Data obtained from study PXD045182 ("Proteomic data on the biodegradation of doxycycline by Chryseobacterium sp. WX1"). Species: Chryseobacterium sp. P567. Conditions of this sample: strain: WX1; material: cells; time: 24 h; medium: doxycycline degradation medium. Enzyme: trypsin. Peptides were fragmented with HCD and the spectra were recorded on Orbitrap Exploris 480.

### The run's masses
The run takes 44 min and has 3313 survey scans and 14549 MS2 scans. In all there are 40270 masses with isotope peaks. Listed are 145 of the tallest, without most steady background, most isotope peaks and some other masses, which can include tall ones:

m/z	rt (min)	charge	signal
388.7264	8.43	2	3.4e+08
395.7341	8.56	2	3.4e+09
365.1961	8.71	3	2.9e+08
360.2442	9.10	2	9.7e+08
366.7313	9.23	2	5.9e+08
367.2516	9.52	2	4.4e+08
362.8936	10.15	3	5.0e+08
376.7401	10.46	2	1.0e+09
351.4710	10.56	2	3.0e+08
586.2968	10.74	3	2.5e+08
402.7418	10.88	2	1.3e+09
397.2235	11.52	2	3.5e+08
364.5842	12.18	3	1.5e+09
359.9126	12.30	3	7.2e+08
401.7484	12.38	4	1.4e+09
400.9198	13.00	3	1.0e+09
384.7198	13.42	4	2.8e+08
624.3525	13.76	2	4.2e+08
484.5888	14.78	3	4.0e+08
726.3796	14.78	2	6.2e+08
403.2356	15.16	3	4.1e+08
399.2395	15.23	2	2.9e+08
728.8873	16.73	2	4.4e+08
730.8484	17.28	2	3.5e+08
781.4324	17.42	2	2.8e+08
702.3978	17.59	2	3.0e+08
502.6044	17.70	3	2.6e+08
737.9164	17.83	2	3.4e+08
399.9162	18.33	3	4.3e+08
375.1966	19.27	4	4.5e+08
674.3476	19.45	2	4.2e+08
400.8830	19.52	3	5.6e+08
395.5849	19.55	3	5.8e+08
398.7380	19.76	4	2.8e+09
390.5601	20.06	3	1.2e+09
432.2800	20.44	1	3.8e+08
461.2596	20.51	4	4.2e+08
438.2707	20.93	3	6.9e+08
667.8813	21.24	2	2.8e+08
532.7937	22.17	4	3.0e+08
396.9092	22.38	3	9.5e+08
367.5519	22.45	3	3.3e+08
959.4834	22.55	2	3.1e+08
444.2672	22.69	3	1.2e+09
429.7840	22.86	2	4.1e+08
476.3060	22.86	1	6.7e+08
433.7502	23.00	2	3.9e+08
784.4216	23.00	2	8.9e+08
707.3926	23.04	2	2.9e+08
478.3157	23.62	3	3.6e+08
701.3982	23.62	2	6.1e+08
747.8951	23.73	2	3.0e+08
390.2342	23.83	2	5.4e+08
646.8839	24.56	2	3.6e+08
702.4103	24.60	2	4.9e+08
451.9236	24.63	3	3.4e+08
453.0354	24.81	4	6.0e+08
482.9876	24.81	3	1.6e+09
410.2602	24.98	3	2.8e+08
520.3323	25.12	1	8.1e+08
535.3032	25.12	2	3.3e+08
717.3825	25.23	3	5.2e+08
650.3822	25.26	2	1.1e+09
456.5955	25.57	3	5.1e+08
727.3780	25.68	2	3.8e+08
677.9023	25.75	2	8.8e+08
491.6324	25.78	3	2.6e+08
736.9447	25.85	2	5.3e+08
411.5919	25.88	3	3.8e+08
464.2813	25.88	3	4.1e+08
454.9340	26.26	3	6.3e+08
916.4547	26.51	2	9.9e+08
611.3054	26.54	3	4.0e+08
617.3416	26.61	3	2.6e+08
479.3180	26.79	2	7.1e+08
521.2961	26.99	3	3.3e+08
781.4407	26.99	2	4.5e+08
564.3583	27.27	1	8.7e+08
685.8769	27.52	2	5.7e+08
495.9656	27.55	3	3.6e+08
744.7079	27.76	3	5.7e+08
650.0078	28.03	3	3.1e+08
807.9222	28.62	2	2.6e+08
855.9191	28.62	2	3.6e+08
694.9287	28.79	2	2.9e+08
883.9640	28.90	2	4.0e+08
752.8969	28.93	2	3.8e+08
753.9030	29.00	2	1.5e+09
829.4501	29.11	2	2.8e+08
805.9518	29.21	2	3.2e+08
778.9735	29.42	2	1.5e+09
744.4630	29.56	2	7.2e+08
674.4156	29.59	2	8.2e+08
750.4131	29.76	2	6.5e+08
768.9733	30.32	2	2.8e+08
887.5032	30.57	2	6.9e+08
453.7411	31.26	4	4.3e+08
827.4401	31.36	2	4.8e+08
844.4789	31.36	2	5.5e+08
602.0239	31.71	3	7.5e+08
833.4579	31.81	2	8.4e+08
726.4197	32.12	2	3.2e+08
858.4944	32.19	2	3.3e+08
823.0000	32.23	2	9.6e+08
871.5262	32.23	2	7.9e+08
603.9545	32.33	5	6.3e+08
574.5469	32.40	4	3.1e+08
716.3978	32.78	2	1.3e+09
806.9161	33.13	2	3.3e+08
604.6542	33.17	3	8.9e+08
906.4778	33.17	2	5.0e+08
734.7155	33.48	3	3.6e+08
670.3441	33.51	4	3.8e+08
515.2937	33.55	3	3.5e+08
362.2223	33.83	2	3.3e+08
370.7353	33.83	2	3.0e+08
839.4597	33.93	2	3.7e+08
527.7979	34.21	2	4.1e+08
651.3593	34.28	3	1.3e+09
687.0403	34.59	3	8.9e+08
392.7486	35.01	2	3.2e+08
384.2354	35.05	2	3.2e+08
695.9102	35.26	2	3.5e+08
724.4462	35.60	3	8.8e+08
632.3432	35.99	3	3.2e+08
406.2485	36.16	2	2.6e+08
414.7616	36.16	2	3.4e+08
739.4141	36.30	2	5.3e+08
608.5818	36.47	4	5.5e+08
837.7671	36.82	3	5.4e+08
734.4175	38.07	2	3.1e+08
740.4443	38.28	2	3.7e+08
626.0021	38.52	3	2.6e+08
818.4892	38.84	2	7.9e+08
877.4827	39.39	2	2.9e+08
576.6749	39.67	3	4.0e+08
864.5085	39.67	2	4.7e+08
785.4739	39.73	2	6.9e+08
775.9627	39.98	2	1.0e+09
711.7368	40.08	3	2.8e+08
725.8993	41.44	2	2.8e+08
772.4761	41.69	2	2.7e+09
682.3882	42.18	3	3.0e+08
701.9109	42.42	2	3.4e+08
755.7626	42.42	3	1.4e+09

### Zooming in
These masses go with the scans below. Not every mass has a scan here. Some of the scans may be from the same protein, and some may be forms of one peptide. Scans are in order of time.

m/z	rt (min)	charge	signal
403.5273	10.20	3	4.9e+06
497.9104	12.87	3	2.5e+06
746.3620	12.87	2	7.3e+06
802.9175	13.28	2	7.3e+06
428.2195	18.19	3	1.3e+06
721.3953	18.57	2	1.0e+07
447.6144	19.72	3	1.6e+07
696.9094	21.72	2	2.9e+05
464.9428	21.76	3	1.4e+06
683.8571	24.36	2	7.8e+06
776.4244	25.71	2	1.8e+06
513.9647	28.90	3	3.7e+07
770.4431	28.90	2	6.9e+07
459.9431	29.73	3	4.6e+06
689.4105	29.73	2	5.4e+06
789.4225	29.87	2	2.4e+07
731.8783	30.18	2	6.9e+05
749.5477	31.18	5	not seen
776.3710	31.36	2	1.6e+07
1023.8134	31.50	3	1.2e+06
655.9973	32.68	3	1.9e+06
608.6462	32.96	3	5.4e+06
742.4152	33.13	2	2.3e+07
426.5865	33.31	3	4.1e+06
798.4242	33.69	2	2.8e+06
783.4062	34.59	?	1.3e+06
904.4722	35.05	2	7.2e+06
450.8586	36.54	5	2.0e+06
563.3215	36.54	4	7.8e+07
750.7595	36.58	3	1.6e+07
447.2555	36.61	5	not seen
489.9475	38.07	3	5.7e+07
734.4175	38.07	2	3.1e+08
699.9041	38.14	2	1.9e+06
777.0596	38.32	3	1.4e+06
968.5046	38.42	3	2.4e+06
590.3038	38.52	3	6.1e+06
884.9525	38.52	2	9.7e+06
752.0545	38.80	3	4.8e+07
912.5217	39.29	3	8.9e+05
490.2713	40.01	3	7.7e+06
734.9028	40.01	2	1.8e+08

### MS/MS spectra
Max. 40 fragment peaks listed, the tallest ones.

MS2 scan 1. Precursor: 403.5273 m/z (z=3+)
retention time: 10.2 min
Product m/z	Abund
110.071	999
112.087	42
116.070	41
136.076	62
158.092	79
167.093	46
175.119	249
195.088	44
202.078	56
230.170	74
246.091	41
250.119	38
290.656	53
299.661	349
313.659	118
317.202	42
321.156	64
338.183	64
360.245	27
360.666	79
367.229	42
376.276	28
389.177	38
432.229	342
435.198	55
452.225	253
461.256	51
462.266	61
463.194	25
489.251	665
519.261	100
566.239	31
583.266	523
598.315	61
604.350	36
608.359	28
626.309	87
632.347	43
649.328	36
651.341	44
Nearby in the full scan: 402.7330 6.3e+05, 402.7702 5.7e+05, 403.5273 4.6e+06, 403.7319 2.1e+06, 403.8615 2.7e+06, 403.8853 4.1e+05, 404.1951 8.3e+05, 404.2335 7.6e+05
Matched peaks:
y1: 175.12
y2: 338.18
y3: 452.23
y4: 583.27
y5²⁺: 360.67
y6²⁺: 389.18
b1: 317.20
b2: 432.23
b3: 489.25
b4: 626.31
b4²⁺: 313.66
y1-NH3: 158.09
y2-NH3: 321.16
y3-NH3: 435.20
y4-NH3: 566.24
a3: 461.26
a4: 598.32
internal GH-CO: 167.09
internal GH: 195.09
internal MN: 246.09
imm. H: 110.07
imm. R-NH3: 112.09
imm. Y: 136.08
whole tag: 230.17
Ranking:
#1 [+229.1629]-SN[+0.9840]GHMNYR (0.99)

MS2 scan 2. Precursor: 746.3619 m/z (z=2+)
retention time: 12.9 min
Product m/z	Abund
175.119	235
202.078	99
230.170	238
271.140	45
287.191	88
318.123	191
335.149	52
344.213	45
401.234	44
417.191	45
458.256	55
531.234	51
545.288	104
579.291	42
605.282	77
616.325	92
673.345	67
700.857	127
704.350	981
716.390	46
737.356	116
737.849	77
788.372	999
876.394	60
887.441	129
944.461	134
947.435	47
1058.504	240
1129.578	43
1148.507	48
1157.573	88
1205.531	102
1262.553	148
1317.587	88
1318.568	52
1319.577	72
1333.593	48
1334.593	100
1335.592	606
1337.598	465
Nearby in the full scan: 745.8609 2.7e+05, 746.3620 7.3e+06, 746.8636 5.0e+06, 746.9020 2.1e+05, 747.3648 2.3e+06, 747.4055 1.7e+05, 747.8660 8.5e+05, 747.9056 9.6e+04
Matched peaks:
y1: 175.12
y2: 335.15
y5: 605.28
y6: 704.35
y8: 876.39
y9: 947.44
y12: 1148.51
y13: 1205.53
b1: 287.19
b2: 344.21
b3: 401.23
b4: 458.26
b5: 545.29
b6: 616.33
b7: 673.35
b8: 788.37
b9: 887.44
b10: 944.46
b11: 1058.50
b12: 1157.57
y2-NH3: 318.12
y3-NH3: 417.19
y4-NH3: 531.23
a12: 1129.58
parent-H2O²⁺: 737.36
parent-NH3²⁺: 737.85
internal VGN: 271.14
whole tag: 230.17
Ranking:
#1 [+229.1629]-GGGGSAGDVGNVC[+57.0215]R (0.99)

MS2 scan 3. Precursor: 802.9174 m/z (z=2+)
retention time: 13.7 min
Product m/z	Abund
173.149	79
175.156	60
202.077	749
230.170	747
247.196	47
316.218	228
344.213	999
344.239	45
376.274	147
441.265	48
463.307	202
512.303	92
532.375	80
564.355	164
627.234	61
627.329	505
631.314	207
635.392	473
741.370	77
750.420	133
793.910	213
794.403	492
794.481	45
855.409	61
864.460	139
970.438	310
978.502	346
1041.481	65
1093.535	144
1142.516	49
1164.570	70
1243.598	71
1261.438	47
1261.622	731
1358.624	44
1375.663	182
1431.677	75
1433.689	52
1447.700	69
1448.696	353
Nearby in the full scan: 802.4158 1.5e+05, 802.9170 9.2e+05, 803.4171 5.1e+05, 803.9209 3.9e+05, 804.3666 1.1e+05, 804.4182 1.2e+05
Matched peaks:
y1: 376.27
y2: 463.31
y3: 564.36
y4: 635.39
y5: 750.42
y6: 864.46
y7: 978.50
y8: 1093.54
y9: 1164.57
y10: 1261.62
y10²⁺: 631.31
b1: 344.21
b2: 441.27
b3: 512.30
b4: 627.33
b5: 741.37
b6: 855.41
b7: 970.44
b8: 1041.48
b9: 1142.52
y10-H2O: 1243.60
a1: 316.22
parent-H2O²⁺: 793.91
parent-NH3²⁺: 794.40
internal PAN[+0.9840]NND: 627.23
whole tag: 230.17
Ranking:
#1 [+229.1629]-NPAN[+0.9840]NNDATSK[+229.1629] (0.99)

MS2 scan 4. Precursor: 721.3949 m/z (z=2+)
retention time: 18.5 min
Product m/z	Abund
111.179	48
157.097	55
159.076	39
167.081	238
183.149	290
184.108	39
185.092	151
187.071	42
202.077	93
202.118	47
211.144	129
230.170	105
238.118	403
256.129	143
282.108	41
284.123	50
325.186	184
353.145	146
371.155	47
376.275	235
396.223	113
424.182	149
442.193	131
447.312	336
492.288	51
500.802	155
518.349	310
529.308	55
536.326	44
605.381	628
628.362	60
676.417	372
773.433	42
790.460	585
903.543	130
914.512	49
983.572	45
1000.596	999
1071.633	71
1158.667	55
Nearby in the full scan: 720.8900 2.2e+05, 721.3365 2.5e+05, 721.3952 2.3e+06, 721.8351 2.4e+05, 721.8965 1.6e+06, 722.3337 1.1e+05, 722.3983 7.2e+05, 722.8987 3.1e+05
Matched peaks:
y1: 376.28
y2: 447.31
y3: 518.35
y4: 605.38
y5: 676.42
y6: 790.46
y7: 903.54
y8: 1000.60
y8²⁺: 500.80
y9: 1071.63
y9²⁺: 536.33
y10: 1158.67
y11²⁺: 628.36
b2: 187.07
b3: 284.12
b4: 371.16
b5: 442.19
y6-NH3: 773.43
y8-NH3: 983.57
y8-NH3²⁺: 492.29
b4-H2O: 353.15
b5-H2O: 424.18
a2: 159.08
a3: 256.13
internal PS-CO: 157.10
internal PS-H2O: 167.08
internal PI-CO: 183.15
internal PS: 185.09
internal PI: 211.14
internal PIN: 325.19
internal APIN: 396.22
whole tag: 230.17
Ranking:
#1 ADPSAPINASAAK[+229.1629] (0.99)

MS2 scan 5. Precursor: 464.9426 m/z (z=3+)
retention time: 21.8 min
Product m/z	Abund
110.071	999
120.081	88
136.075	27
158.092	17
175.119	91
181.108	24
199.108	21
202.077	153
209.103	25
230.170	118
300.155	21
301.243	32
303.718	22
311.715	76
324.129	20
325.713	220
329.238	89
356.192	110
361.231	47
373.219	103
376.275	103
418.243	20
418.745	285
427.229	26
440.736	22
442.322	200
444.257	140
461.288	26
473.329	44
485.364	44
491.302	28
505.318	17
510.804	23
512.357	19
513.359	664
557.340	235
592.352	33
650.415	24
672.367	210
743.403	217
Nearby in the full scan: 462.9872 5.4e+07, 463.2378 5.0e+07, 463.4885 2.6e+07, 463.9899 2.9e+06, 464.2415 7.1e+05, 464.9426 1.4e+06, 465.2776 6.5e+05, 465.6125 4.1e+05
Matched peaks:
y1: 175.12
y3: 373.22
y4: 444.26
y5: 557.34
y6: 672.37
y7: 743.40
y8²⁺: 440.74
b1: 329.24
b2: 442.32
b3: 513.36
b4: 650.42
b4²⁺: 325.71
b5²⁺: 361.23
b6²⁺: 418.75
b8²⁺: 510.80
y1-NH3: 158.09
y3-NH3: 356.19
y4-NH3: 427.23
a1: 301.24
a3: 485.36
internal AH-CO: 181.11
internal PT: 199.11
internal AH: 209.10
internal ADI: 300.16
internal HAD: 324.13
imm. H: 110.07
whole tag: 230.17
Ranking:
#1 [+229.1629]-VLAHADIAPTR (0.99)

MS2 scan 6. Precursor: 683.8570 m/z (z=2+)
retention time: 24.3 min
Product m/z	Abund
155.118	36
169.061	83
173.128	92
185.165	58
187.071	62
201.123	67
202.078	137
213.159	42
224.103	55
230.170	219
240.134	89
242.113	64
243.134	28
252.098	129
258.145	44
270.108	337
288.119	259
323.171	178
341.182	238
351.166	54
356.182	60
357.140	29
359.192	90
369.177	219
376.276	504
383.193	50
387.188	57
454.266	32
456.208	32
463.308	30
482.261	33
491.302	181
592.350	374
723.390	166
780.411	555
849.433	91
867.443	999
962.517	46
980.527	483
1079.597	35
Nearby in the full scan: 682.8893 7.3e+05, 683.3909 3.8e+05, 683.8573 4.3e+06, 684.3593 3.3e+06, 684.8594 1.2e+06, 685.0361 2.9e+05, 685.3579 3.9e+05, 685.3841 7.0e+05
Matched peaks:
y1: 376.28
y2: 491.30
y3: 592.35
y4: 723.39
y5: 780.41
y6: 867.44
y7: 980.53
y8: 1079.60
b2: 187.07
b3: 288.12
b4: 387.19
y6-H2O: 849.43
y7-H2O: 962.52
b2-H2O: 169.06
b3-H2O: 270.11
b4-H2O: 369.18
b5-H2O: 482.26
a4: 359.19
internal TV-CO: 173.13
internal VL-CO: 185.17
internal TV: 201.12
internal VL: 213.16
internal GTV-H2O: 240.13
internal GTV: 258.15
whole tag: 230.17
Ranking:
#1 EGTVLSGMTDK[+229.1629] (0.99)

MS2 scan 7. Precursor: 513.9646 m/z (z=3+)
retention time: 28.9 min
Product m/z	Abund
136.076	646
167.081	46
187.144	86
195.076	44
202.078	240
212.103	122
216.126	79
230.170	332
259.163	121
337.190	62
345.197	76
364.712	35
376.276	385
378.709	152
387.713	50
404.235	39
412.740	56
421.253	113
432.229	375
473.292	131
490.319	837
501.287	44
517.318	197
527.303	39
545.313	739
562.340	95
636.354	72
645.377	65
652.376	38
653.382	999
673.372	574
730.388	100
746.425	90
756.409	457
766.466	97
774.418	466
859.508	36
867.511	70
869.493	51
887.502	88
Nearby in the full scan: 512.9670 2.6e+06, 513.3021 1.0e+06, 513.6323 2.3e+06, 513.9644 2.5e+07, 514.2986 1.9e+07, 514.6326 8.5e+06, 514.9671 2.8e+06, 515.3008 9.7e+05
Matched peaks:
y1: 376.28
y2: 490.32
y3: 653.38
y4: 766.47
y5: 867.51
b1: 345.20
b2: 432.23
b3: 545.31
b4: 673.37
b5: 774.42
b6: 887.50
y2-NH3: 473.29
y3-NH3: 636.35
b3-H2O: 527.30
b5-H2O: 756.41
b6-H2O: 869.49
a2: 404.24
a3: 517.32
a4: 645.38
a5: 746.43
a6: 859.51
imm. Y: 136.08
whole tag: 230.17
Ranking:
#1 [+229.1629]-DSIQTLYNK[+229.1629] (0.99)

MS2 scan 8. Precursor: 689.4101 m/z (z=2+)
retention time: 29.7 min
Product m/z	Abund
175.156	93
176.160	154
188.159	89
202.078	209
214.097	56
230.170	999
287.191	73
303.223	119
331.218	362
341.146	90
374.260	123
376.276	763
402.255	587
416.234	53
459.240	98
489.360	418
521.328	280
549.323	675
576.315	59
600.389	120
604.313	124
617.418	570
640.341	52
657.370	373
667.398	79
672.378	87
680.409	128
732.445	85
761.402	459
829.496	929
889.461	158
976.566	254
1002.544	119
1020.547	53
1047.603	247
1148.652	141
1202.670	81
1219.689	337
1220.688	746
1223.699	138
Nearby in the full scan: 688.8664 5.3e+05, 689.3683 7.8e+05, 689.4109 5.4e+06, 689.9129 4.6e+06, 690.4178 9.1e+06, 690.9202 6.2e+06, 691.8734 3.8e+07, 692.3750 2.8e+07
Matched peaks:
y1: 376.28
y2: 489.36
y3: 617.42
y4: 732.45
y5: 829.50
y6: 976.57
y7: 1047.60
b1: 331.22
b2: 402.26
b3: 549.32
b5: 761.40
b6: 889.46
b7: 1002.54
y3-NH3: 600.39
a1: 303.22
a2: 374.26
a3: 521.33
parent-H2O²⁺: 680.41
internal PDQ: 341.15
whole tag: 230.17
Ranking:
#1 [+229.1629]-TAFPDQLK[+229.1629] (0.99)

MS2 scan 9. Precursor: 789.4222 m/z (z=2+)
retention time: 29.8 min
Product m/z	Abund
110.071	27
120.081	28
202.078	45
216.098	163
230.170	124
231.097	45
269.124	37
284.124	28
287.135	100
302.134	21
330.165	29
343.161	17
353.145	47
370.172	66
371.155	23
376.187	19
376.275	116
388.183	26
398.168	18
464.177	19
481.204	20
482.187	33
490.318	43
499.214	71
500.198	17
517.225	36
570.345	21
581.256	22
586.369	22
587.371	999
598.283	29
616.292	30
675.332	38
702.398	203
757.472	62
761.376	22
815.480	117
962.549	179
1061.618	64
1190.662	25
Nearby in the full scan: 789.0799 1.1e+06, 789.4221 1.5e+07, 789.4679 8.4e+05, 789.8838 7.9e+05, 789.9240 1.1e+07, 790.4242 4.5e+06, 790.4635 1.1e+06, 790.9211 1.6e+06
Matched peaks:
y1: 376.28
y2: 490.32
y3: 587.37
y4: 702.40
y5: 815.48
y6: 962.55
y7: 1061.62
y8: 1190.66
b2: 216.10
b3: 287.14
b4: 388.18
b5: 517.23
b6: 616.29
y3-NH3: 570.35
b3-H2O: 269.12
b4-H2O: 370.17
b4-NH3: 371.16
b5-H2O: 499.21
b5-NH3: 500.20
b6-H2O: 598.28
internal TE: 231.10
internal ATE-H2O: 284.12
internal ATE: 302.13
internal TEV: 330.17
internal EVF: 376.19
imm. F: 120.08
whole tag: 230.17
Ranking:
#1 TNATEVFLDPNK[+229.1629] (0.99)

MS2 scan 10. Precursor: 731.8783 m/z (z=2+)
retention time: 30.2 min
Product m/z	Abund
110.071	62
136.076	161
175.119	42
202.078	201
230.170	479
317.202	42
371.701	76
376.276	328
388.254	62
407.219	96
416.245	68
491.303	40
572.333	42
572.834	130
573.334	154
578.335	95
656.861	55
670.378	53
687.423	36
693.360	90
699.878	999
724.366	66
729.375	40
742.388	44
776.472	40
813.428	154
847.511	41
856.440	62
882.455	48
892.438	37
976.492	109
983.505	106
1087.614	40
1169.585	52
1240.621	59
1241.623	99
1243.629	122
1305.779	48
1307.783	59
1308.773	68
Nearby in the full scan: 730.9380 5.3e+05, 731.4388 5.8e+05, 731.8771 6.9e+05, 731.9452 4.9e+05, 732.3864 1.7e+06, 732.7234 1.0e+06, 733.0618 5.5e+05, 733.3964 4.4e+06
Matched peaks:
y1: 376.28
y3: 670.38
b1: 416.25
y5-CH4SO: 882.46
y6-CH4SO: 983.51
b4-CH4SO: 729.38
b5-CH4SO: 892.44
a1: 388.25
parent-CH4SO²⁺: 699.88
imm. Y: 136.08
whole tag: 230.17
Ranking:
#1 [+229.1629]-WTM[+15.9949]EYMK[+229.1629] (0.35)

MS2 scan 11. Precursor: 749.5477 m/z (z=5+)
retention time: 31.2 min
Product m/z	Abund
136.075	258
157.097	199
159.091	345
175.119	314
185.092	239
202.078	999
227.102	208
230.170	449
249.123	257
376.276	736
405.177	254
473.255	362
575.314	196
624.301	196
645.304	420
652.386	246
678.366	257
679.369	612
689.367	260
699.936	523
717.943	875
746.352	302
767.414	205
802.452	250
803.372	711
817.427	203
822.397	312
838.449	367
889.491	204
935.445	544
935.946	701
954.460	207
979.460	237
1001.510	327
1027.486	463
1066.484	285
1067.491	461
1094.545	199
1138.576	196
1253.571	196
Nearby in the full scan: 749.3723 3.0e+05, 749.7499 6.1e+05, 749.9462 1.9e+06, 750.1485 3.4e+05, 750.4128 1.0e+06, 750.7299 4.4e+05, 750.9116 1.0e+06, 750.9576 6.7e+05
Matched peaks: -
Ranking: no peptide assigned

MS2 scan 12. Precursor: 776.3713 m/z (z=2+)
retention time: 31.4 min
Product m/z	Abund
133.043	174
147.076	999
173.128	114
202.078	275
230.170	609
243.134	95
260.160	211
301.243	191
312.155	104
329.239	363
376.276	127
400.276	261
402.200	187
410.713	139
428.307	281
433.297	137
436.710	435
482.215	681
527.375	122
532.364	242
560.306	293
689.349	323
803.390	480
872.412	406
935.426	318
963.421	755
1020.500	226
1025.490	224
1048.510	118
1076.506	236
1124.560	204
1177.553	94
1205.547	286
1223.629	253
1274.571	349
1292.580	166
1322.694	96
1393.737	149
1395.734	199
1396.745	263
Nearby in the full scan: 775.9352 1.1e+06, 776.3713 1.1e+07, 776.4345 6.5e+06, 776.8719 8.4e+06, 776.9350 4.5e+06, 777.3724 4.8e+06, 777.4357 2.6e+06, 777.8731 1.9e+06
Matched peaks:
y1: 147.08
y2: 260.16
b2: 400.28
b3: 560.31
b4: 689.35
b5: 803.39
b6: 963.42
b7: 1076.51
b8: 1205.55
b9: 1292.58
y2-NH3: 243.13
b9-H2O: 1274.57
a6: 935.43
a7: 1048.51
a8: 1177.55
imm. C(cam): 133.04
whole tag: 230.17
Ranking:
#1 [+229.1629]-GIC[+57.0215]ENC[+57.0215]LESLQ (0.99)

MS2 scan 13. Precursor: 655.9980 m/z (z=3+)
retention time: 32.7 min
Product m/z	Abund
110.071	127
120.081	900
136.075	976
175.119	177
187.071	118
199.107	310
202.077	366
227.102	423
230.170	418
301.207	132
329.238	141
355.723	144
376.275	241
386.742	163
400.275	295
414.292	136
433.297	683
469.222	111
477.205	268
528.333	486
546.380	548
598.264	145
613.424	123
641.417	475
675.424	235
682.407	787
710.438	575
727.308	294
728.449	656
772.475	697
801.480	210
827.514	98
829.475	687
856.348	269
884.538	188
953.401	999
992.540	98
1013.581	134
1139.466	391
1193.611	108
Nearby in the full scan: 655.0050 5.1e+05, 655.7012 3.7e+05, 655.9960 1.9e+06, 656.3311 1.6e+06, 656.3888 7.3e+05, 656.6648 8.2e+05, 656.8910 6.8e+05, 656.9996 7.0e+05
Matched peaks:
y1: 175.12
y3: 469.22
y4: 598.26
y5: 727.31
y6: 856.35
y7: 953.40
y7²⁺: 477.21
y9: 1139.47
b1: 301.21
b2: 414.29
b4: 528.33
b5: 641.42
b6: 728.45
b7: 827.51
b8: 884.54
b9: 1013.58
b6-H2O: 710.44
a5: 613.42
internal GE: 187.07
internal EP-CO: 199.11
internal EP: 227.10
imm. Y: 136.08
whole tag: 230.17
Ranking:
#1 [+229.1629]-AIGGLSVGEPEEEMYR (0.99)

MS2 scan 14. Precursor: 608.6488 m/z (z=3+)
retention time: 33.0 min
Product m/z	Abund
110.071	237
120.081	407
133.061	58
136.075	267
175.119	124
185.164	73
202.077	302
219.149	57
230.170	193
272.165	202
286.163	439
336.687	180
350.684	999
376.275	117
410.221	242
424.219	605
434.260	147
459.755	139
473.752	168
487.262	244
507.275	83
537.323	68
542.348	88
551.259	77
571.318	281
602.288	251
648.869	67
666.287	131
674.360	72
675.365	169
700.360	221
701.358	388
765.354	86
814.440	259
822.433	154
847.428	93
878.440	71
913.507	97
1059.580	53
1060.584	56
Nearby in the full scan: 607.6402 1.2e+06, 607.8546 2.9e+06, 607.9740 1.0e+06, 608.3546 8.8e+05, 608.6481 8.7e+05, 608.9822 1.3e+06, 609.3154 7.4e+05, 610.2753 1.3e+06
Matched peaks:
y1: 175.12
y5: 551.26
y6: 666.29
y7: 765.35
y8: 878.44
b2: 434.26
b3: 571.32
b3²⁺: 286.16
b4: 700.36
b4²⁺: 350.68
b5: 847.43
b5²⁺: 424.22
b6²⁺: 473.75
b7: 1059.58
y5-CH4SO: 487.26
y6-CH4SO: 602.29
y7-CH4SO: 701.36
y8-CH4SO: 814.44
y9-CH4SO: 913.51
y10-CH4SO: 1060.58
imm. H: 110.07
imm. F: 120.08
whole tag: 230.17
Ranking:
#1 [+229.1629]-FGHEFVLVDTAGM[+15.9949]R (0.99)

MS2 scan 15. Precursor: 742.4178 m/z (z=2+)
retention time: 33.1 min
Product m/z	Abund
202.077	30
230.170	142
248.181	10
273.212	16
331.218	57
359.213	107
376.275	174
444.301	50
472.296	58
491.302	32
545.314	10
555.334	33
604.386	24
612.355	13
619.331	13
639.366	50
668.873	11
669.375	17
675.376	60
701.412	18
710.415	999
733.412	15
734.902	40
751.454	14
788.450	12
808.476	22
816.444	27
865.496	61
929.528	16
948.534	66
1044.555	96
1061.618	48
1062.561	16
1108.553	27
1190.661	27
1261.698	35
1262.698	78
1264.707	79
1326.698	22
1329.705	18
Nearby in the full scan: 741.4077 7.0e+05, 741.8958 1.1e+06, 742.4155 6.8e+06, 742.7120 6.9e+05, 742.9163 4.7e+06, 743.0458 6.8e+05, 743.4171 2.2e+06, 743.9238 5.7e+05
Matched peaks:
y1: 376.28
y2: 491.30
y3: 604.39
y4: 751.45
y5: 808.48
y6: 865.50
b1: 359.21
b2: 472.30
b3: 619.33
b8: 1108.55
y7-CH4SO: 948.53
y8-CH4SO: 1061.62
b3-CH4SO: 555.33
b4-CH4SO: 612.36
b5-CH4SO: 669.38
b6-CH4SO: 816.44
b7-CH4SO: 929.53
b8-CH4SO: 1044.56
a1: 331.22
a2: 444.30
parent-CH4SO²⁺: 710.42
parent-H2O²⁺: 733.41
whole tag: 230.17
Ranking:
#1 [+229.1629]-ELM[+15.9949]GGFLDK[+229.1629] (0.99)

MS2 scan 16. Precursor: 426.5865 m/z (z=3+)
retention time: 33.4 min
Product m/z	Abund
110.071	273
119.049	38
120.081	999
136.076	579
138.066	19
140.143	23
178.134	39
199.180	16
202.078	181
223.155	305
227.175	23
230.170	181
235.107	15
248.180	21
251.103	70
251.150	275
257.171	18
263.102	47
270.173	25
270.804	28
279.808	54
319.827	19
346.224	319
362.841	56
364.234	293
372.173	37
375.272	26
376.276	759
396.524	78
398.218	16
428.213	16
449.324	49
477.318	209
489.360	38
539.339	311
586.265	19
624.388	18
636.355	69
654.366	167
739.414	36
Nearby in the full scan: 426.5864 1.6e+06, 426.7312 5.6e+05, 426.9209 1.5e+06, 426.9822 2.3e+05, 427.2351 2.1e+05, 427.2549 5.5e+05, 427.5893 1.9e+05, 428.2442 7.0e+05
Matched peaks:
y1: 376.28
y2: 539.34
y2²⁺: 270.17
y3: 654.37
b2: 251.15
b3: 364.23
b4: 477.32
b5: 624.39
b6: 739.41
y3-H2O: 636.36
b3-H2O: 346.22
a2: 223.16
a4: 449.32
internal IL-CO: 199.18
internal IL: 227.18
internal FD-CO: 235.11
internal FD: 263.10
imm. H: 110.07
imm. F: 120.08
imm. Y: 136.08
whole tag: 230.17
Ranking:
#1 HILLFDYK[+229.1629] (0.99)

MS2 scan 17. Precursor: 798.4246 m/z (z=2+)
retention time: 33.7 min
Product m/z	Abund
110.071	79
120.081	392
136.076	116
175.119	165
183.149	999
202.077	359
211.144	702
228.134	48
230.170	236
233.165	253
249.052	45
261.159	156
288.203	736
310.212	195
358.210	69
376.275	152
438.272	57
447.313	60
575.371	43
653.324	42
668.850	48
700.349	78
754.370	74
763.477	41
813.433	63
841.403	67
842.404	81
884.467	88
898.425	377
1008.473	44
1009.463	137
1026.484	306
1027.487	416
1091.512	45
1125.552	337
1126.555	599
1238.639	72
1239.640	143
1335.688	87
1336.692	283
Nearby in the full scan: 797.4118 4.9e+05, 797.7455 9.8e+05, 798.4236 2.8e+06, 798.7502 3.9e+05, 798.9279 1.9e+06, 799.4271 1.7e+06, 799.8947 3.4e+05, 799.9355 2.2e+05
Matched peaks:
y1: 175.12
y2: 288.20
y5: 653.32
y6: 754.37
y7: 841.40
y8: 898.43
y9: 1026.48
y10: 1125.55
y11: 1238.64
y12: 1335.69
b2: 261.16
b3: 358.21
y9-H2O: 1008.47
y9-NH3: 1009.46
a2: 233.17
internal PI-CO: 183.15
internal PI: 211.14
internal VQ: 228.13
internal PIV: 310.21
internal PIVQ: 438.27
imm. F: 120.08
imm. Y: 136.08
Ranking:
#1 LFPIVQGSTYSDLR (0.99)

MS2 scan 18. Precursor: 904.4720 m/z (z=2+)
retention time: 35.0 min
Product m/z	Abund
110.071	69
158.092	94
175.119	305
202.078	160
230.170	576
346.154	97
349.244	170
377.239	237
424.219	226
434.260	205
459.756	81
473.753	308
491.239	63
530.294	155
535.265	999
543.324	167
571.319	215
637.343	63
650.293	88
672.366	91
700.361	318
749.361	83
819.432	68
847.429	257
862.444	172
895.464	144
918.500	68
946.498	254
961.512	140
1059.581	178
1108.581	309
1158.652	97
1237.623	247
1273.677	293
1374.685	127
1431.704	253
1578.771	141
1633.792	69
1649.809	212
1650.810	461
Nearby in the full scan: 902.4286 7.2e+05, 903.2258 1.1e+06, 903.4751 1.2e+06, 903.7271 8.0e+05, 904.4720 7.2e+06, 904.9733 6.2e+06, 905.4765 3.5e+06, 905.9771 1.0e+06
Against scan 14, the neutral mass is about 16.00 Da lighter. Shared peaks include scan 14's b2, b3, b4, b5, b7 and y1. Shifted by that mass: scan 14's y5 to 535.27, y6 to 650.29, y7 to 749.36, y8 to 862.44.
Matched peaks:
y1: 175.12
y5: 535.27
y6: 650.29
y7: 749.36
y8: 862.44
y9: 961.51
y10: 1108.58
y11: 1237.62
y12: 1374.69
y13: 1431.70
b1: 377.24
b2: 434.26
b3: 571.32
b4: 700.36
b5: 847.43
b6: 946.50
b7: 1059.58
b7²⁺: 530.29
b8: 1158.65
b9: 1273.68
b9²⁺: 637.34
y1-NH3: 158.09
y3-NH3: 346.15
a1: 349.24
a3: 543.32
a4: 672.37
a5: 819.43
a6: 918.50
parent-H2O²⁺: 895.46
imm. H: 110.07
whole tag: 230.17
Ranking:
#1 [+229.1629]-FGHEFVLVDTAGMR (0.99)

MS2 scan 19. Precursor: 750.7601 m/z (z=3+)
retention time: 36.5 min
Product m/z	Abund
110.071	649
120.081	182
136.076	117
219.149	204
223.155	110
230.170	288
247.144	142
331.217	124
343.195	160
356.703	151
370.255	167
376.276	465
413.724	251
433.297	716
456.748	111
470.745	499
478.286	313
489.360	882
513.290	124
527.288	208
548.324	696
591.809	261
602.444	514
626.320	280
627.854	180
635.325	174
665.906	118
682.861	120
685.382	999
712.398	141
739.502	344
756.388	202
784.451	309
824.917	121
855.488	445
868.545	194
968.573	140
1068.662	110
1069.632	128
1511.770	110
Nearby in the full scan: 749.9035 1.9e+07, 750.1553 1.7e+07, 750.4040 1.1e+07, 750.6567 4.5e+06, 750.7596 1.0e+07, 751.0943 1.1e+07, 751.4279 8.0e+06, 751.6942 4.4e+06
Matched peaks:
y1: 376.28
y2: 489.36
y3: 602.44
y4: 739.50
y4²⁺: 370.26
y5: 868.55
y7: 1068.66
b1: 331.22
b2: 478.29
b4: 712.40
b4²⁺: 356.70
b5²⁺: 413.72
b6²⁺: 470.75
b7²⁺: 527.29
b8²⁺: 591.81
b9²⁺: 635.33
b11: 1511.77
b11²⁺: 756.39
b12²⁺: 824.92
b9-H2O²⁺: 626.32
b10-H2O²⁺: 682.86
imm. H: 110.07
imm. F: 120.08
whole tag: 230.17
Ranking:
#1 [+229.1629]-TFPHNNLESLEHILK[+229.1629] (0.99)

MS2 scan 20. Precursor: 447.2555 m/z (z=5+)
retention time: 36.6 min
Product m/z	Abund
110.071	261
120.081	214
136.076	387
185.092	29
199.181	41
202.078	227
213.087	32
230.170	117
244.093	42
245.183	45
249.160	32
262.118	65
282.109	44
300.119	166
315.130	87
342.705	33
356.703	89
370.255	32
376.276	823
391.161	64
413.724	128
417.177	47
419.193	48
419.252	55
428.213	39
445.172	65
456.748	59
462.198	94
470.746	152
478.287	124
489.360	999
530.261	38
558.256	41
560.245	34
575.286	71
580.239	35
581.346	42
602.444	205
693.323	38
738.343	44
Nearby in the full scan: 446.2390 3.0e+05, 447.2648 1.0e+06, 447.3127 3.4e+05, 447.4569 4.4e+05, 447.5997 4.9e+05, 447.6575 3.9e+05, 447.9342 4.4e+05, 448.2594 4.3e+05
Matched peaks:
y1: 376.28
y2: 489.36
y2²⁺: 245.18
y3: 602.44
y4²⁺: 370.26
b2: 478.29
b4²⁺: 356.70
b5²⁺: 413.72
b6²⁺: 470.75
y8-H2O²⁺: 581.35
imm. H: 110.07
imm. F: 120.08
whole tag: 230.17
Ranking:
#1 [+229.1629]-TFPHNNLES[-18.0106]LEHILK[+229.1629] (0.45)
#2 [+229.1629]-TFPHNNLE[-18.0106]SLEHILK[+229.1629] (0.20)
#3 [+229.1629]-TFPHNNLESLE[-18.0106]HILK[+229.1629] (0.20)

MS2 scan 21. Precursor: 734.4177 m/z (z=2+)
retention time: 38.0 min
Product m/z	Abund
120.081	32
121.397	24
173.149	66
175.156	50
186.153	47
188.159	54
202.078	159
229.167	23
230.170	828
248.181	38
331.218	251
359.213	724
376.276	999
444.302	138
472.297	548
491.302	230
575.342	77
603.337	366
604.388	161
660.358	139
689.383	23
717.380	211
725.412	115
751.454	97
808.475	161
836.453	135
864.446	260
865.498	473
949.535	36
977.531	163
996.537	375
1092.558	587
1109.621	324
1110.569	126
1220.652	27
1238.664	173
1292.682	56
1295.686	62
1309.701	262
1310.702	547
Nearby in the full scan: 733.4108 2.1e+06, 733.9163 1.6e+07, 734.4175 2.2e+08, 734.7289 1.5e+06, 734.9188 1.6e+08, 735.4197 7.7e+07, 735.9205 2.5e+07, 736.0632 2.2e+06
Against scan 15, the neutral mass is about 16.00 Da lighter. The peaks in common include scan 15's b1, b2, y1, y2, y3, y4, y5 and y6. Moved by the same mass: that scan's b3 to 603.34, b8 to 1092.56.
Matched peaks:
y1: 376.28
y2: 491.30
y3: 604.39
y4: 751.45
y5: 808.48
y6: 865.50
y7: 996.54
y8: 1109.62
b1: 359.21
b2: 472.30
b3: 603.34
b4: 660.36
b5: 717.38
b6: 864.45
b7: 977.53
b8: 1092.56
a1: 331.22
a2: 444.30
a3: 575.34
a5: 689.38
a6: 836.45
a7: 949.54
parent-H2O²⁺: 725.41
imm. F: 120.08
whole tag: 230.17
Ranking:
#1 [+229.1629]-ELMGGFLDK[+229.1629] (0.99)

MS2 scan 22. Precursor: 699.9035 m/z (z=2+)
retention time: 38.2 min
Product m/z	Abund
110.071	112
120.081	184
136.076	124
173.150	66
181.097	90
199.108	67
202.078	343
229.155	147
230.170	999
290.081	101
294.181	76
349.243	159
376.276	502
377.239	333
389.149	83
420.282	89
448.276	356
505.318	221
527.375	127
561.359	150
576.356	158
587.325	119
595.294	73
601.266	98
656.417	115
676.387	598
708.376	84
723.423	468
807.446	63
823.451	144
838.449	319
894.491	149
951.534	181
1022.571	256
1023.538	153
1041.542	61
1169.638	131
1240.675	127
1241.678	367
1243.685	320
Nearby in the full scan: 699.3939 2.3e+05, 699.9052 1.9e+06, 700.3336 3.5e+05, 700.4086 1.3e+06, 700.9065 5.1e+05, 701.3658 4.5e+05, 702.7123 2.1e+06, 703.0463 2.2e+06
Matched peaks:
y1: 376.28
y2: 505.32
y3: 576.36
y4: 723.42
y5: 838.45
y6: 951.53
y7: 1022.57
b1: 377.24
b2: 448.28
b3: 561.36
b4: 676.39
b5: 823.45
b6: 894.49
b7: 1023.54
a1: 349.24
a2: 420.28
imm. F: 120.08
whole tag: 230.17
Ranking:
#1 [+229.1629]-FAIDFAEK[+229.1629] (0.99)

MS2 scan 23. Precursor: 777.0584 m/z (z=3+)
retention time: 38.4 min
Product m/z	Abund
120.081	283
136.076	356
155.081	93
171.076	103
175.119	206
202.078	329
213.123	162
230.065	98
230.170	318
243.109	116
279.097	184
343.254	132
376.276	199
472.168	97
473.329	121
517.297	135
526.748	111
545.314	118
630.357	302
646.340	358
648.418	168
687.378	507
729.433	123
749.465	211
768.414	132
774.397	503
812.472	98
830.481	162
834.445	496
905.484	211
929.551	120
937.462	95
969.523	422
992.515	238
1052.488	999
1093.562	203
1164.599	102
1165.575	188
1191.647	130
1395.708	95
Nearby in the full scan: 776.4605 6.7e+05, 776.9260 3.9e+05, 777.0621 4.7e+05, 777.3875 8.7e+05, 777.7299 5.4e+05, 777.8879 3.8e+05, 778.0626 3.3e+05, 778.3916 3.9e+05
Matched peaks:
y1: 175.12
y6: 630.36
y7: 687.38
y8: 834.45
y9: 905.48
y10: 992.52
y11: 1093.56
y12: 1164.60
b2: 517.30
b3: 646.34
b4: 774.40
b5: 937.46
b6: 1052.49
b7: 1165.58
internal GP: 155.08
internal YD: 279.10
imm. F: 120.08
imm. Y: 136.08
whole tag: 230.17
Ranking:
#1 [+229.1629]-TWEQYDLATSAFGPVSATR (0.99)

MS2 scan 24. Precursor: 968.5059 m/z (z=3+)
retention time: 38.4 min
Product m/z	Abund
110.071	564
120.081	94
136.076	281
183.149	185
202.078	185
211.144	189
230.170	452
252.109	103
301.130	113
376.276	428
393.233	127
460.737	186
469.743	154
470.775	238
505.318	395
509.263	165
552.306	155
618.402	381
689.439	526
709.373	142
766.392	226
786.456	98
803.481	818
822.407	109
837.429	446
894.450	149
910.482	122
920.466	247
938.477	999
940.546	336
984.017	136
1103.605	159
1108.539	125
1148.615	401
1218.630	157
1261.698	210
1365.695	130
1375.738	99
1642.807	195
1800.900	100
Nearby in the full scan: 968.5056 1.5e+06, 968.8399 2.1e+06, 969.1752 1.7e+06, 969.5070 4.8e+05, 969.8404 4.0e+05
Matched peaks:
y1: 376.28
y2: 505.32
y3: 618.40
y4: 689.44
y5: 803.48
y6: 940.55
y6²⁺: 470.78
y7: 1103.61
y7²⁺: 552.31
y8: 1218.63
y9: 1365.70
y12: 1642.81
b1: 393.23
b5: 709.37
b6: 766.39
b7: 837.43
b8: 938.48
b10: 1148.62
b11: 1261.70
b13: 1375.74
b16: 1800.90
y5-NH3: 786.46
b8-H2O: 920.47
a8: 910.48
internal PL-CO: 183.15
internal PL: 211.14
internal HN: 252.11
internal YH: 301.13
imm. H: 110.07
imm. F: 120.08
imm. Y: 136.08
whole tag: 230.17
Ranking:
#1 [+229.1629]-YGTGTGATPLIGGYFDYHNALEK[+229.1629] (0.99)

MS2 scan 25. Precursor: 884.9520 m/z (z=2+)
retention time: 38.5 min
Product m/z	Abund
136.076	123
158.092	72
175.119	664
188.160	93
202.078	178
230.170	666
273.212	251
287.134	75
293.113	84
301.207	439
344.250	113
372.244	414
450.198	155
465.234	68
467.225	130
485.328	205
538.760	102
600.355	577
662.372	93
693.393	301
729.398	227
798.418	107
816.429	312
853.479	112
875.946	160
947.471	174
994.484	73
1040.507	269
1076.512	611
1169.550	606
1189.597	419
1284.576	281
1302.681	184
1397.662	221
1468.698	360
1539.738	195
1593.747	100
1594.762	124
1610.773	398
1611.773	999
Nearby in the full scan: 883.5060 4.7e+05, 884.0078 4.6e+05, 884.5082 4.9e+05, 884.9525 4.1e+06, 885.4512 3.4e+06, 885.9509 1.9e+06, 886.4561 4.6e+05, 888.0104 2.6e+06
Matched peaks:
y1: 175.12
y3: 467.23
y5: 693.39
y8: 1040.51
y9: 1169.55
y10: 1284.58
y11: 1397.66
y12: 1468.70
b1: 301.21
b2: 372.24
b3: 485.33
b4: 600.36
b5: 729.40
b6: 816.43
b7: 947.47
b8: 1076.51
b9: 1189.60
b10: 1302.68
y1-NH3: 158.09
y2-NH3: 287.13
y3-NH3: 450.20
b6-H2O: 798.42
a1: 273.21
a2: 344.25
parent-H2O²⁺: 875.95
internal YE: 293.11
imm. Y: 136.08
whole tag: 230.17
Ranking:
#1 [+229.1629]-AALDESMELIYER (0.99)

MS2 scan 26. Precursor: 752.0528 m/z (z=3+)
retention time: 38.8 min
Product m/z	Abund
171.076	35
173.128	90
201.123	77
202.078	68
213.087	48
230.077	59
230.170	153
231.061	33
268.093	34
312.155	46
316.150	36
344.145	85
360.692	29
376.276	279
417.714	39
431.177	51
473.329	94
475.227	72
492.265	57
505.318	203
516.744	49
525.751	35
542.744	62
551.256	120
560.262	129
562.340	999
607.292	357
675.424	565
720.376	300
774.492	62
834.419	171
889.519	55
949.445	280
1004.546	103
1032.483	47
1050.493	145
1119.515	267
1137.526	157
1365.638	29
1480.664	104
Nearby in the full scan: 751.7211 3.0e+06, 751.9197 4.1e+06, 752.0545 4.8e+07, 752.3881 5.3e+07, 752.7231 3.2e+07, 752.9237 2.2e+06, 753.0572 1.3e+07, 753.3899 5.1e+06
Matched peaks:
y1: 376.28
y2: 505.32
y3: 562.34
y4: 675.42
y5: 774.49
y6: 889.52
y7: 1004.55
b2: 492.27
b3: 607.29
b4: 720.38
b5: 834.42
b6: 949.45
b7: 1050.49
b8: 1137.53
b10: 1365.64
b11: 1480.66
b7-H2O: 1032.48
b8-H2O: 1119.52
internal SI-CO: 173.13
internal SI: 201.12
internal ND: 230.08
internal DD: 231.06
internal SID: 316.15
internal DDI: 344.15
internal SIDD: 431.18
whole tag: 230.17
Ranking:
#1 [+229.1629]-FDDINDTSIDDVIGEK[+229.1629] (0.99)

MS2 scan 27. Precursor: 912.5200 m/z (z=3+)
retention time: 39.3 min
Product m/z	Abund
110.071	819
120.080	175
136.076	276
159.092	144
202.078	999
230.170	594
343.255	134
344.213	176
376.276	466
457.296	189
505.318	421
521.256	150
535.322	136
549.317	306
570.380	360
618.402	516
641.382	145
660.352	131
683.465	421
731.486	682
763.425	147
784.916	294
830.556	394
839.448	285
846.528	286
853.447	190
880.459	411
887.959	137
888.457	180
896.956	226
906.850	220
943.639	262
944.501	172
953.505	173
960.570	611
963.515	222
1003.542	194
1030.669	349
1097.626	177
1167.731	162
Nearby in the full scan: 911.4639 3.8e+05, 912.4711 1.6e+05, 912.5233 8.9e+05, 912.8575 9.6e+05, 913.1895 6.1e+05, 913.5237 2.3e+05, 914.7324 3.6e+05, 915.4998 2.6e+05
Matched peaks:
y1: 376.28
y2: 505.32
y3: 618.40
y4: 731.49
y5: 830.56
y6: 943.64
y7: 1030.67
y8: 1167.73
y12²⁺: 763.43
b1: 344.21
b2: 457.30
b3: 570.38
b4: 683.47
b5: 846.53
b6: 960.57
b7: 1097.63
b7²⁺: 549.32
b9²⁺: 641.38
b12²⁺: 784.92
b13²⁺: 853.45
b14²⁺: 896.96
b15²⁺: 953.51
b14-H2O²⁺: 887.96
b14-NH3²⁺: 888.46
b15-H2O²⁺: 944.50
parent-NH3³⁺: 906.85
imm. H: 110.07
imm. Y: 136.08
whole tag: 230.17
Ranking:
#1 [+229.1629]-NILLYNHLAGDDHSLVLLEK[+229.1629] (0.99)

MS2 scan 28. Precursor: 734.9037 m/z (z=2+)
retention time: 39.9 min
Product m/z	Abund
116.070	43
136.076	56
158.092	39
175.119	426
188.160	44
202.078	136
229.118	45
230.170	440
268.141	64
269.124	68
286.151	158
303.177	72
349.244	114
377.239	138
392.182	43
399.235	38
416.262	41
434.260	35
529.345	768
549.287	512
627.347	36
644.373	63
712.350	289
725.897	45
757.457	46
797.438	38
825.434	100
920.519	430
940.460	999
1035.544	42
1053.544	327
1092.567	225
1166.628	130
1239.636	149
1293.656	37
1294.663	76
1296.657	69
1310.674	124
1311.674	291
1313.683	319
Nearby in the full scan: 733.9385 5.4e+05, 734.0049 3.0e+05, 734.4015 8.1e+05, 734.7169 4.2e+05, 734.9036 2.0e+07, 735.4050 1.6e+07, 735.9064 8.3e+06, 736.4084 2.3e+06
Matched peaks:
y1: 175.12
y2: 303.18
y3: 416.26
y4: 529.35
y5: 644.37
y6: 757.46
y7: 920.52
y8: 1035.54
y9: 1092.57
b1: 377.24
b2: 434.26
b3: 549.29
b4: 712.35
b5: 825.43
b6: 940.46
b7: 1053.54
b8: 1166.63
y1-NH3: 158.09
y2-NH3: 286.15
y3-NH3: 399.24
y5-NH3: 627.35
a1: 349.24
a5: 797.44
parent-H2O²⁺: 725.90
internal ID: 229.12
internal DYI: 392.18
imm. Y: 136.08
whole tag: 230.17
Ranking:
#1 [+229.1629]-FGDYIDLIQR (0.99)

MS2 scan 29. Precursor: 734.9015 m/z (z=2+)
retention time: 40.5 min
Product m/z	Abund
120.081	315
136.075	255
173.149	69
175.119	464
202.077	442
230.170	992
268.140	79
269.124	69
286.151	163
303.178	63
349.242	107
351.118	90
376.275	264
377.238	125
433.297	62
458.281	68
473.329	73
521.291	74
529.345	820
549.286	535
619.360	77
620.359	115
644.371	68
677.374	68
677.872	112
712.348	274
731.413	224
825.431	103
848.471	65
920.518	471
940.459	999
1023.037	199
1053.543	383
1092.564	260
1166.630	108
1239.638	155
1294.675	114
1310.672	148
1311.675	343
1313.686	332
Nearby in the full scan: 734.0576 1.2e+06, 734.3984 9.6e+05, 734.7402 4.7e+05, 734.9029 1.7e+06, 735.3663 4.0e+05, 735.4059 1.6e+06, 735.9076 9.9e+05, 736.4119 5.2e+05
The same precursor as scan 28. Recurring here: scan 28's b7, b8, y1, y2, y4, y5, y7 and y9.
Matched peaks:
y1: 175.12
y2: 303.18
y4: 529.35
y5: 644.37
y7: 920.52
y9: 1092.56
b1: 377.24
b3: 549.29
b4: 712.35
b5: 825.43
b6: 940.46
b7: 1053.54
b8: 1166.63
b9: 1294.68
y2-NH3: 286.15
a1: 349.24
a3: 521.29
imm. F: 120.08
imm. Y: 136.08
whole tag: 230.17
Ranking:
#1 [+229.1629]-FGDYIDLIQR (0.99)

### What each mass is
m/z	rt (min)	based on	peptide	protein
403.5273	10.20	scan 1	[+229.1629]-SN[+0.9840]GHMNYR	Aminotransferase class I/II-fold pyridoxal phosphate-dependent enzyme (A0A411DT26)
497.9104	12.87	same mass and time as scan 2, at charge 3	[+229.1629]-GGGGSAGDVGNVC[+57.0215]R	T9SS type A sorting domain-containing protein (A0A411DQD8)
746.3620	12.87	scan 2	[+229.1629]-GGGGSAGDVGNVC[+57.0215]R	T9SS type A sorting domain-containing protein (A0A411DQD8)
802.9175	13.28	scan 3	[+229.1629]-NPAN[+0.9840]NNDATSK[+229.1629]	T9SS type A sorting domain-containing protein (A0A411DQD8)
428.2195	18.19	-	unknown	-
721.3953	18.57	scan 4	ADPSAPINASAAK[+229.1629]	Cupin-like domain-containing protein (A0A411DS56)
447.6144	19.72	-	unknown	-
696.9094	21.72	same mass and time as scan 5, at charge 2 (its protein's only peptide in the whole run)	[+229.1629]-VLAHADIAPTR	N-acetylmuramoyl-L-alanine amidase (A0A0N0ZW36) (rests on one peptide)
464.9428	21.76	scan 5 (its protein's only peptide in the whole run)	[+229.1629]-VLAHADIAPTR	N-acetylmuramoyl-L-alanine amidase (A0A0N0ZW36) (rests on one peptide)
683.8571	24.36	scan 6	EGTVLSGMTDK[+229.1629]	prolyl oligopeptidase (A0A411DP54)
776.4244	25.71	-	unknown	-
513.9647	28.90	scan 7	[+229.1629]-DSIQTLYNK[+229.1629]	der
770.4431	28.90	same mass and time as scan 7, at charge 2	[+229.1629]-DSIQTLYNK[+229.1629]	der
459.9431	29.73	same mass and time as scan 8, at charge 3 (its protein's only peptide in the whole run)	[+229.1629]-TAFPDQLK[+229.1629]	Uncharacterized protein (A0A0N0ZZV2) (rests on one peptide)
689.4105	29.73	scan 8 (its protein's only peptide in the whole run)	[+229.1629]-TAFPDQLK[+229.1629]	Uncharacterized protein (A0A0N0ZZV2) (rests on one peptide)
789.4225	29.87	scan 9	TNATEVFLDPNK[+229.1629]	prolyl oligopeptidase (A0A411DP54)
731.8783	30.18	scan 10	[+229.1629]-WTM[+15.9949]EYMK[+229.1629] (only a guess)	Cupin-like domain-containing protein (A0A411DS56), if the peptide is right
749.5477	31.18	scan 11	unknown	-
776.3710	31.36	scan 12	[+229.1629]-GIC[+57.0215]ENC[+57.0215]LESLQ	Transcriptional repressor (A0AAD1DXG4)
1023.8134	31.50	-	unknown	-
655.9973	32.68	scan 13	[+229.1629]-AIGGLSVGEPEEEMYR	tgt
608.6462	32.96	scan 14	[+229.1629]-FGHEFVLVDTAGM[+15.9949]R	der
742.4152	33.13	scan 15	[+229.1629]-ELM[+15.9949]GGFLDK[+229.1629]	a variant or close relative of Cupin-like domain-containing protein (A0A411DS56)
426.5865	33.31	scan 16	HILLFDYK[+229.1629]	Cupin-like domain-containing protein (A0A411DS56)
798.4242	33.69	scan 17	LFPIVQGSTYSDLR	tgt
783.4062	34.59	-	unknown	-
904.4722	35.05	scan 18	[+229.1629]-FGHEFVLVDTAGMR	der
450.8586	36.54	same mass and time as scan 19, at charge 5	[+229.1629]-TFPHNNLESLEHILK[+229.1629]	Aminotransferase class I/II-fold pyridoxal phosphate-dependent enzyme (A0A411DT26)
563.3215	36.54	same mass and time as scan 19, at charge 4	[+229.1629]-TFPHNNLESLEHILK[+229.1629]	Aminotransferase class I/II-fold pyridoxal phosphate-dependent enzyme (A0A411DT26)
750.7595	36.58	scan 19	[+229.1629]-TFPHNNLESLEHILK[+229.1629]	Aminotransferase class I/II-fold pyridoxal phosphate-dependent enzyme (A0A411DT26)
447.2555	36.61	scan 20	[+229.1629]-TFPHNNLES[-18.0106]LEHILK[+229.1629] (site uncertain)	Aminotransferase class I/II-fold pyridoxal phosphate-dependent enzyme (A0A411DT26)
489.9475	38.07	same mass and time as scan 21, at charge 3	[+229.1629]-ELMGGFLDK[+229.1629]	a variant or close relative of Cupin-like domain-containing protein (A0A411DS56)
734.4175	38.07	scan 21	[+229.1629]-ELMGGFLDK[+229.1629]	a variant or close relative of Cupin-like domain-containing protein (A0A411DS56)
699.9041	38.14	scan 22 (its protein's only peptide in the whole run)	[+229.1629]-FAIDFAEK[+229.1629]	Sigma-54-dependent Fis family transcriptional regulator (A0A411DP93) (rests on one peptide)
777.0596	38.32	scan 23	[+229.1629]-TWEQYDLATSAFGPVSATR	T9SS type A sorting domain-containing protein (A0A411DQD8)
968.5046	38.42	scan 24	[+229.1629]-YGTGTGATPLIGGYFDYHNALEK[+229.1629]	Aminotransferase class I/II-fold pyridoxal phosphate-dependent enzyme (A0A411DT26)
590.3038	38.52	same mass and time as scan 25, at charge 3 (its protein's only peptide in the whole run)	[+229.1629]-AALDESMELIYER	HTH cro/C1-type domain-containing protein (A0A411DNR7) (rests on one peptide)
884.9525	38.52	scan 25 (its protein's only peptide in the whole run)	[+229.1629]-AALDESMELIYER	HTH cro/C1-type domain-containing protein (A0A411DNR7) (rests on one peptide)
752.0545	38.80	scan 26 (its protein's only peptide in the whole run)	[+229.1629]-FDDINDTSIDDVIGEK[+229.1629]	prfC (rests on one peptide)
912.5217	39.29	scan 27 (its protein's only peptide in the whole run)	[+229.1629]-NILLYNHLAGDDHSLVLLEK[+229.1629]	3-oxoacyl-ACP synthase (A0A411DNS7) (rests on one peptide)
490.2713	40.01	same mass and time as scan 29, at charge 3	[+229.1629]-FGDYIDLIQR	Cupin-like domain-containing protein (A0A411DS56)
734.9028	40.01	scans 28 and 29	[+229.1629]-FGDYIDLIQR	Cupin-like domain-containing protein (A0A411DS56)

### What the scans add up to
- Scans 1, 19, 20 and 24: 3 peptides of Aminotransferase class I/II-fold pyridoxal phosphate-dependent enzyme (EU348_21135, A0A411DT26, Chryseobacterium indologenes). These scans cover residues 37-44, 94-116 and 174-188 of its 418 residues.
- Scans 2, 3 and 23: 3 peptides of T9SS type A sorting domain-containing protein (EU348_15750, A0A411DQD8, Chryseobacterium indologenes). These scans cover residues 310-334 and 468-486 of its 986 residues.
- Scans 4, 15, 16, 21, 28 and 29: 4 peptides of Cupin-like domain-containing protein (EU348_19335, A0A411DS56, Chryseobacterium indologenes) or of its close relatives. Scan 10 may belong here too.
- Scans 6 and 9: 2 peptides of prolyl oligopeptidase (EU348_13480, A0A411DP54, Chryseobacterium indologenes). These scans cover residues 124-135 and 211-221 of its 700 residues.
- Scans 7, 14 and 18: 2 peptides of GTPase Der (der, A0A411DK24, Chryseobacterium indologenes). These scans cover residues 212-234 of its 436 residues.
- Scans 13 and 17: 2 peptides of Queuine tRNA-ribosyltransferase (tgt, A0A1Z3W6U7, Chryseobacterium indologenes). These scans cover residues 189-202 and 218-233 of its 376 residues.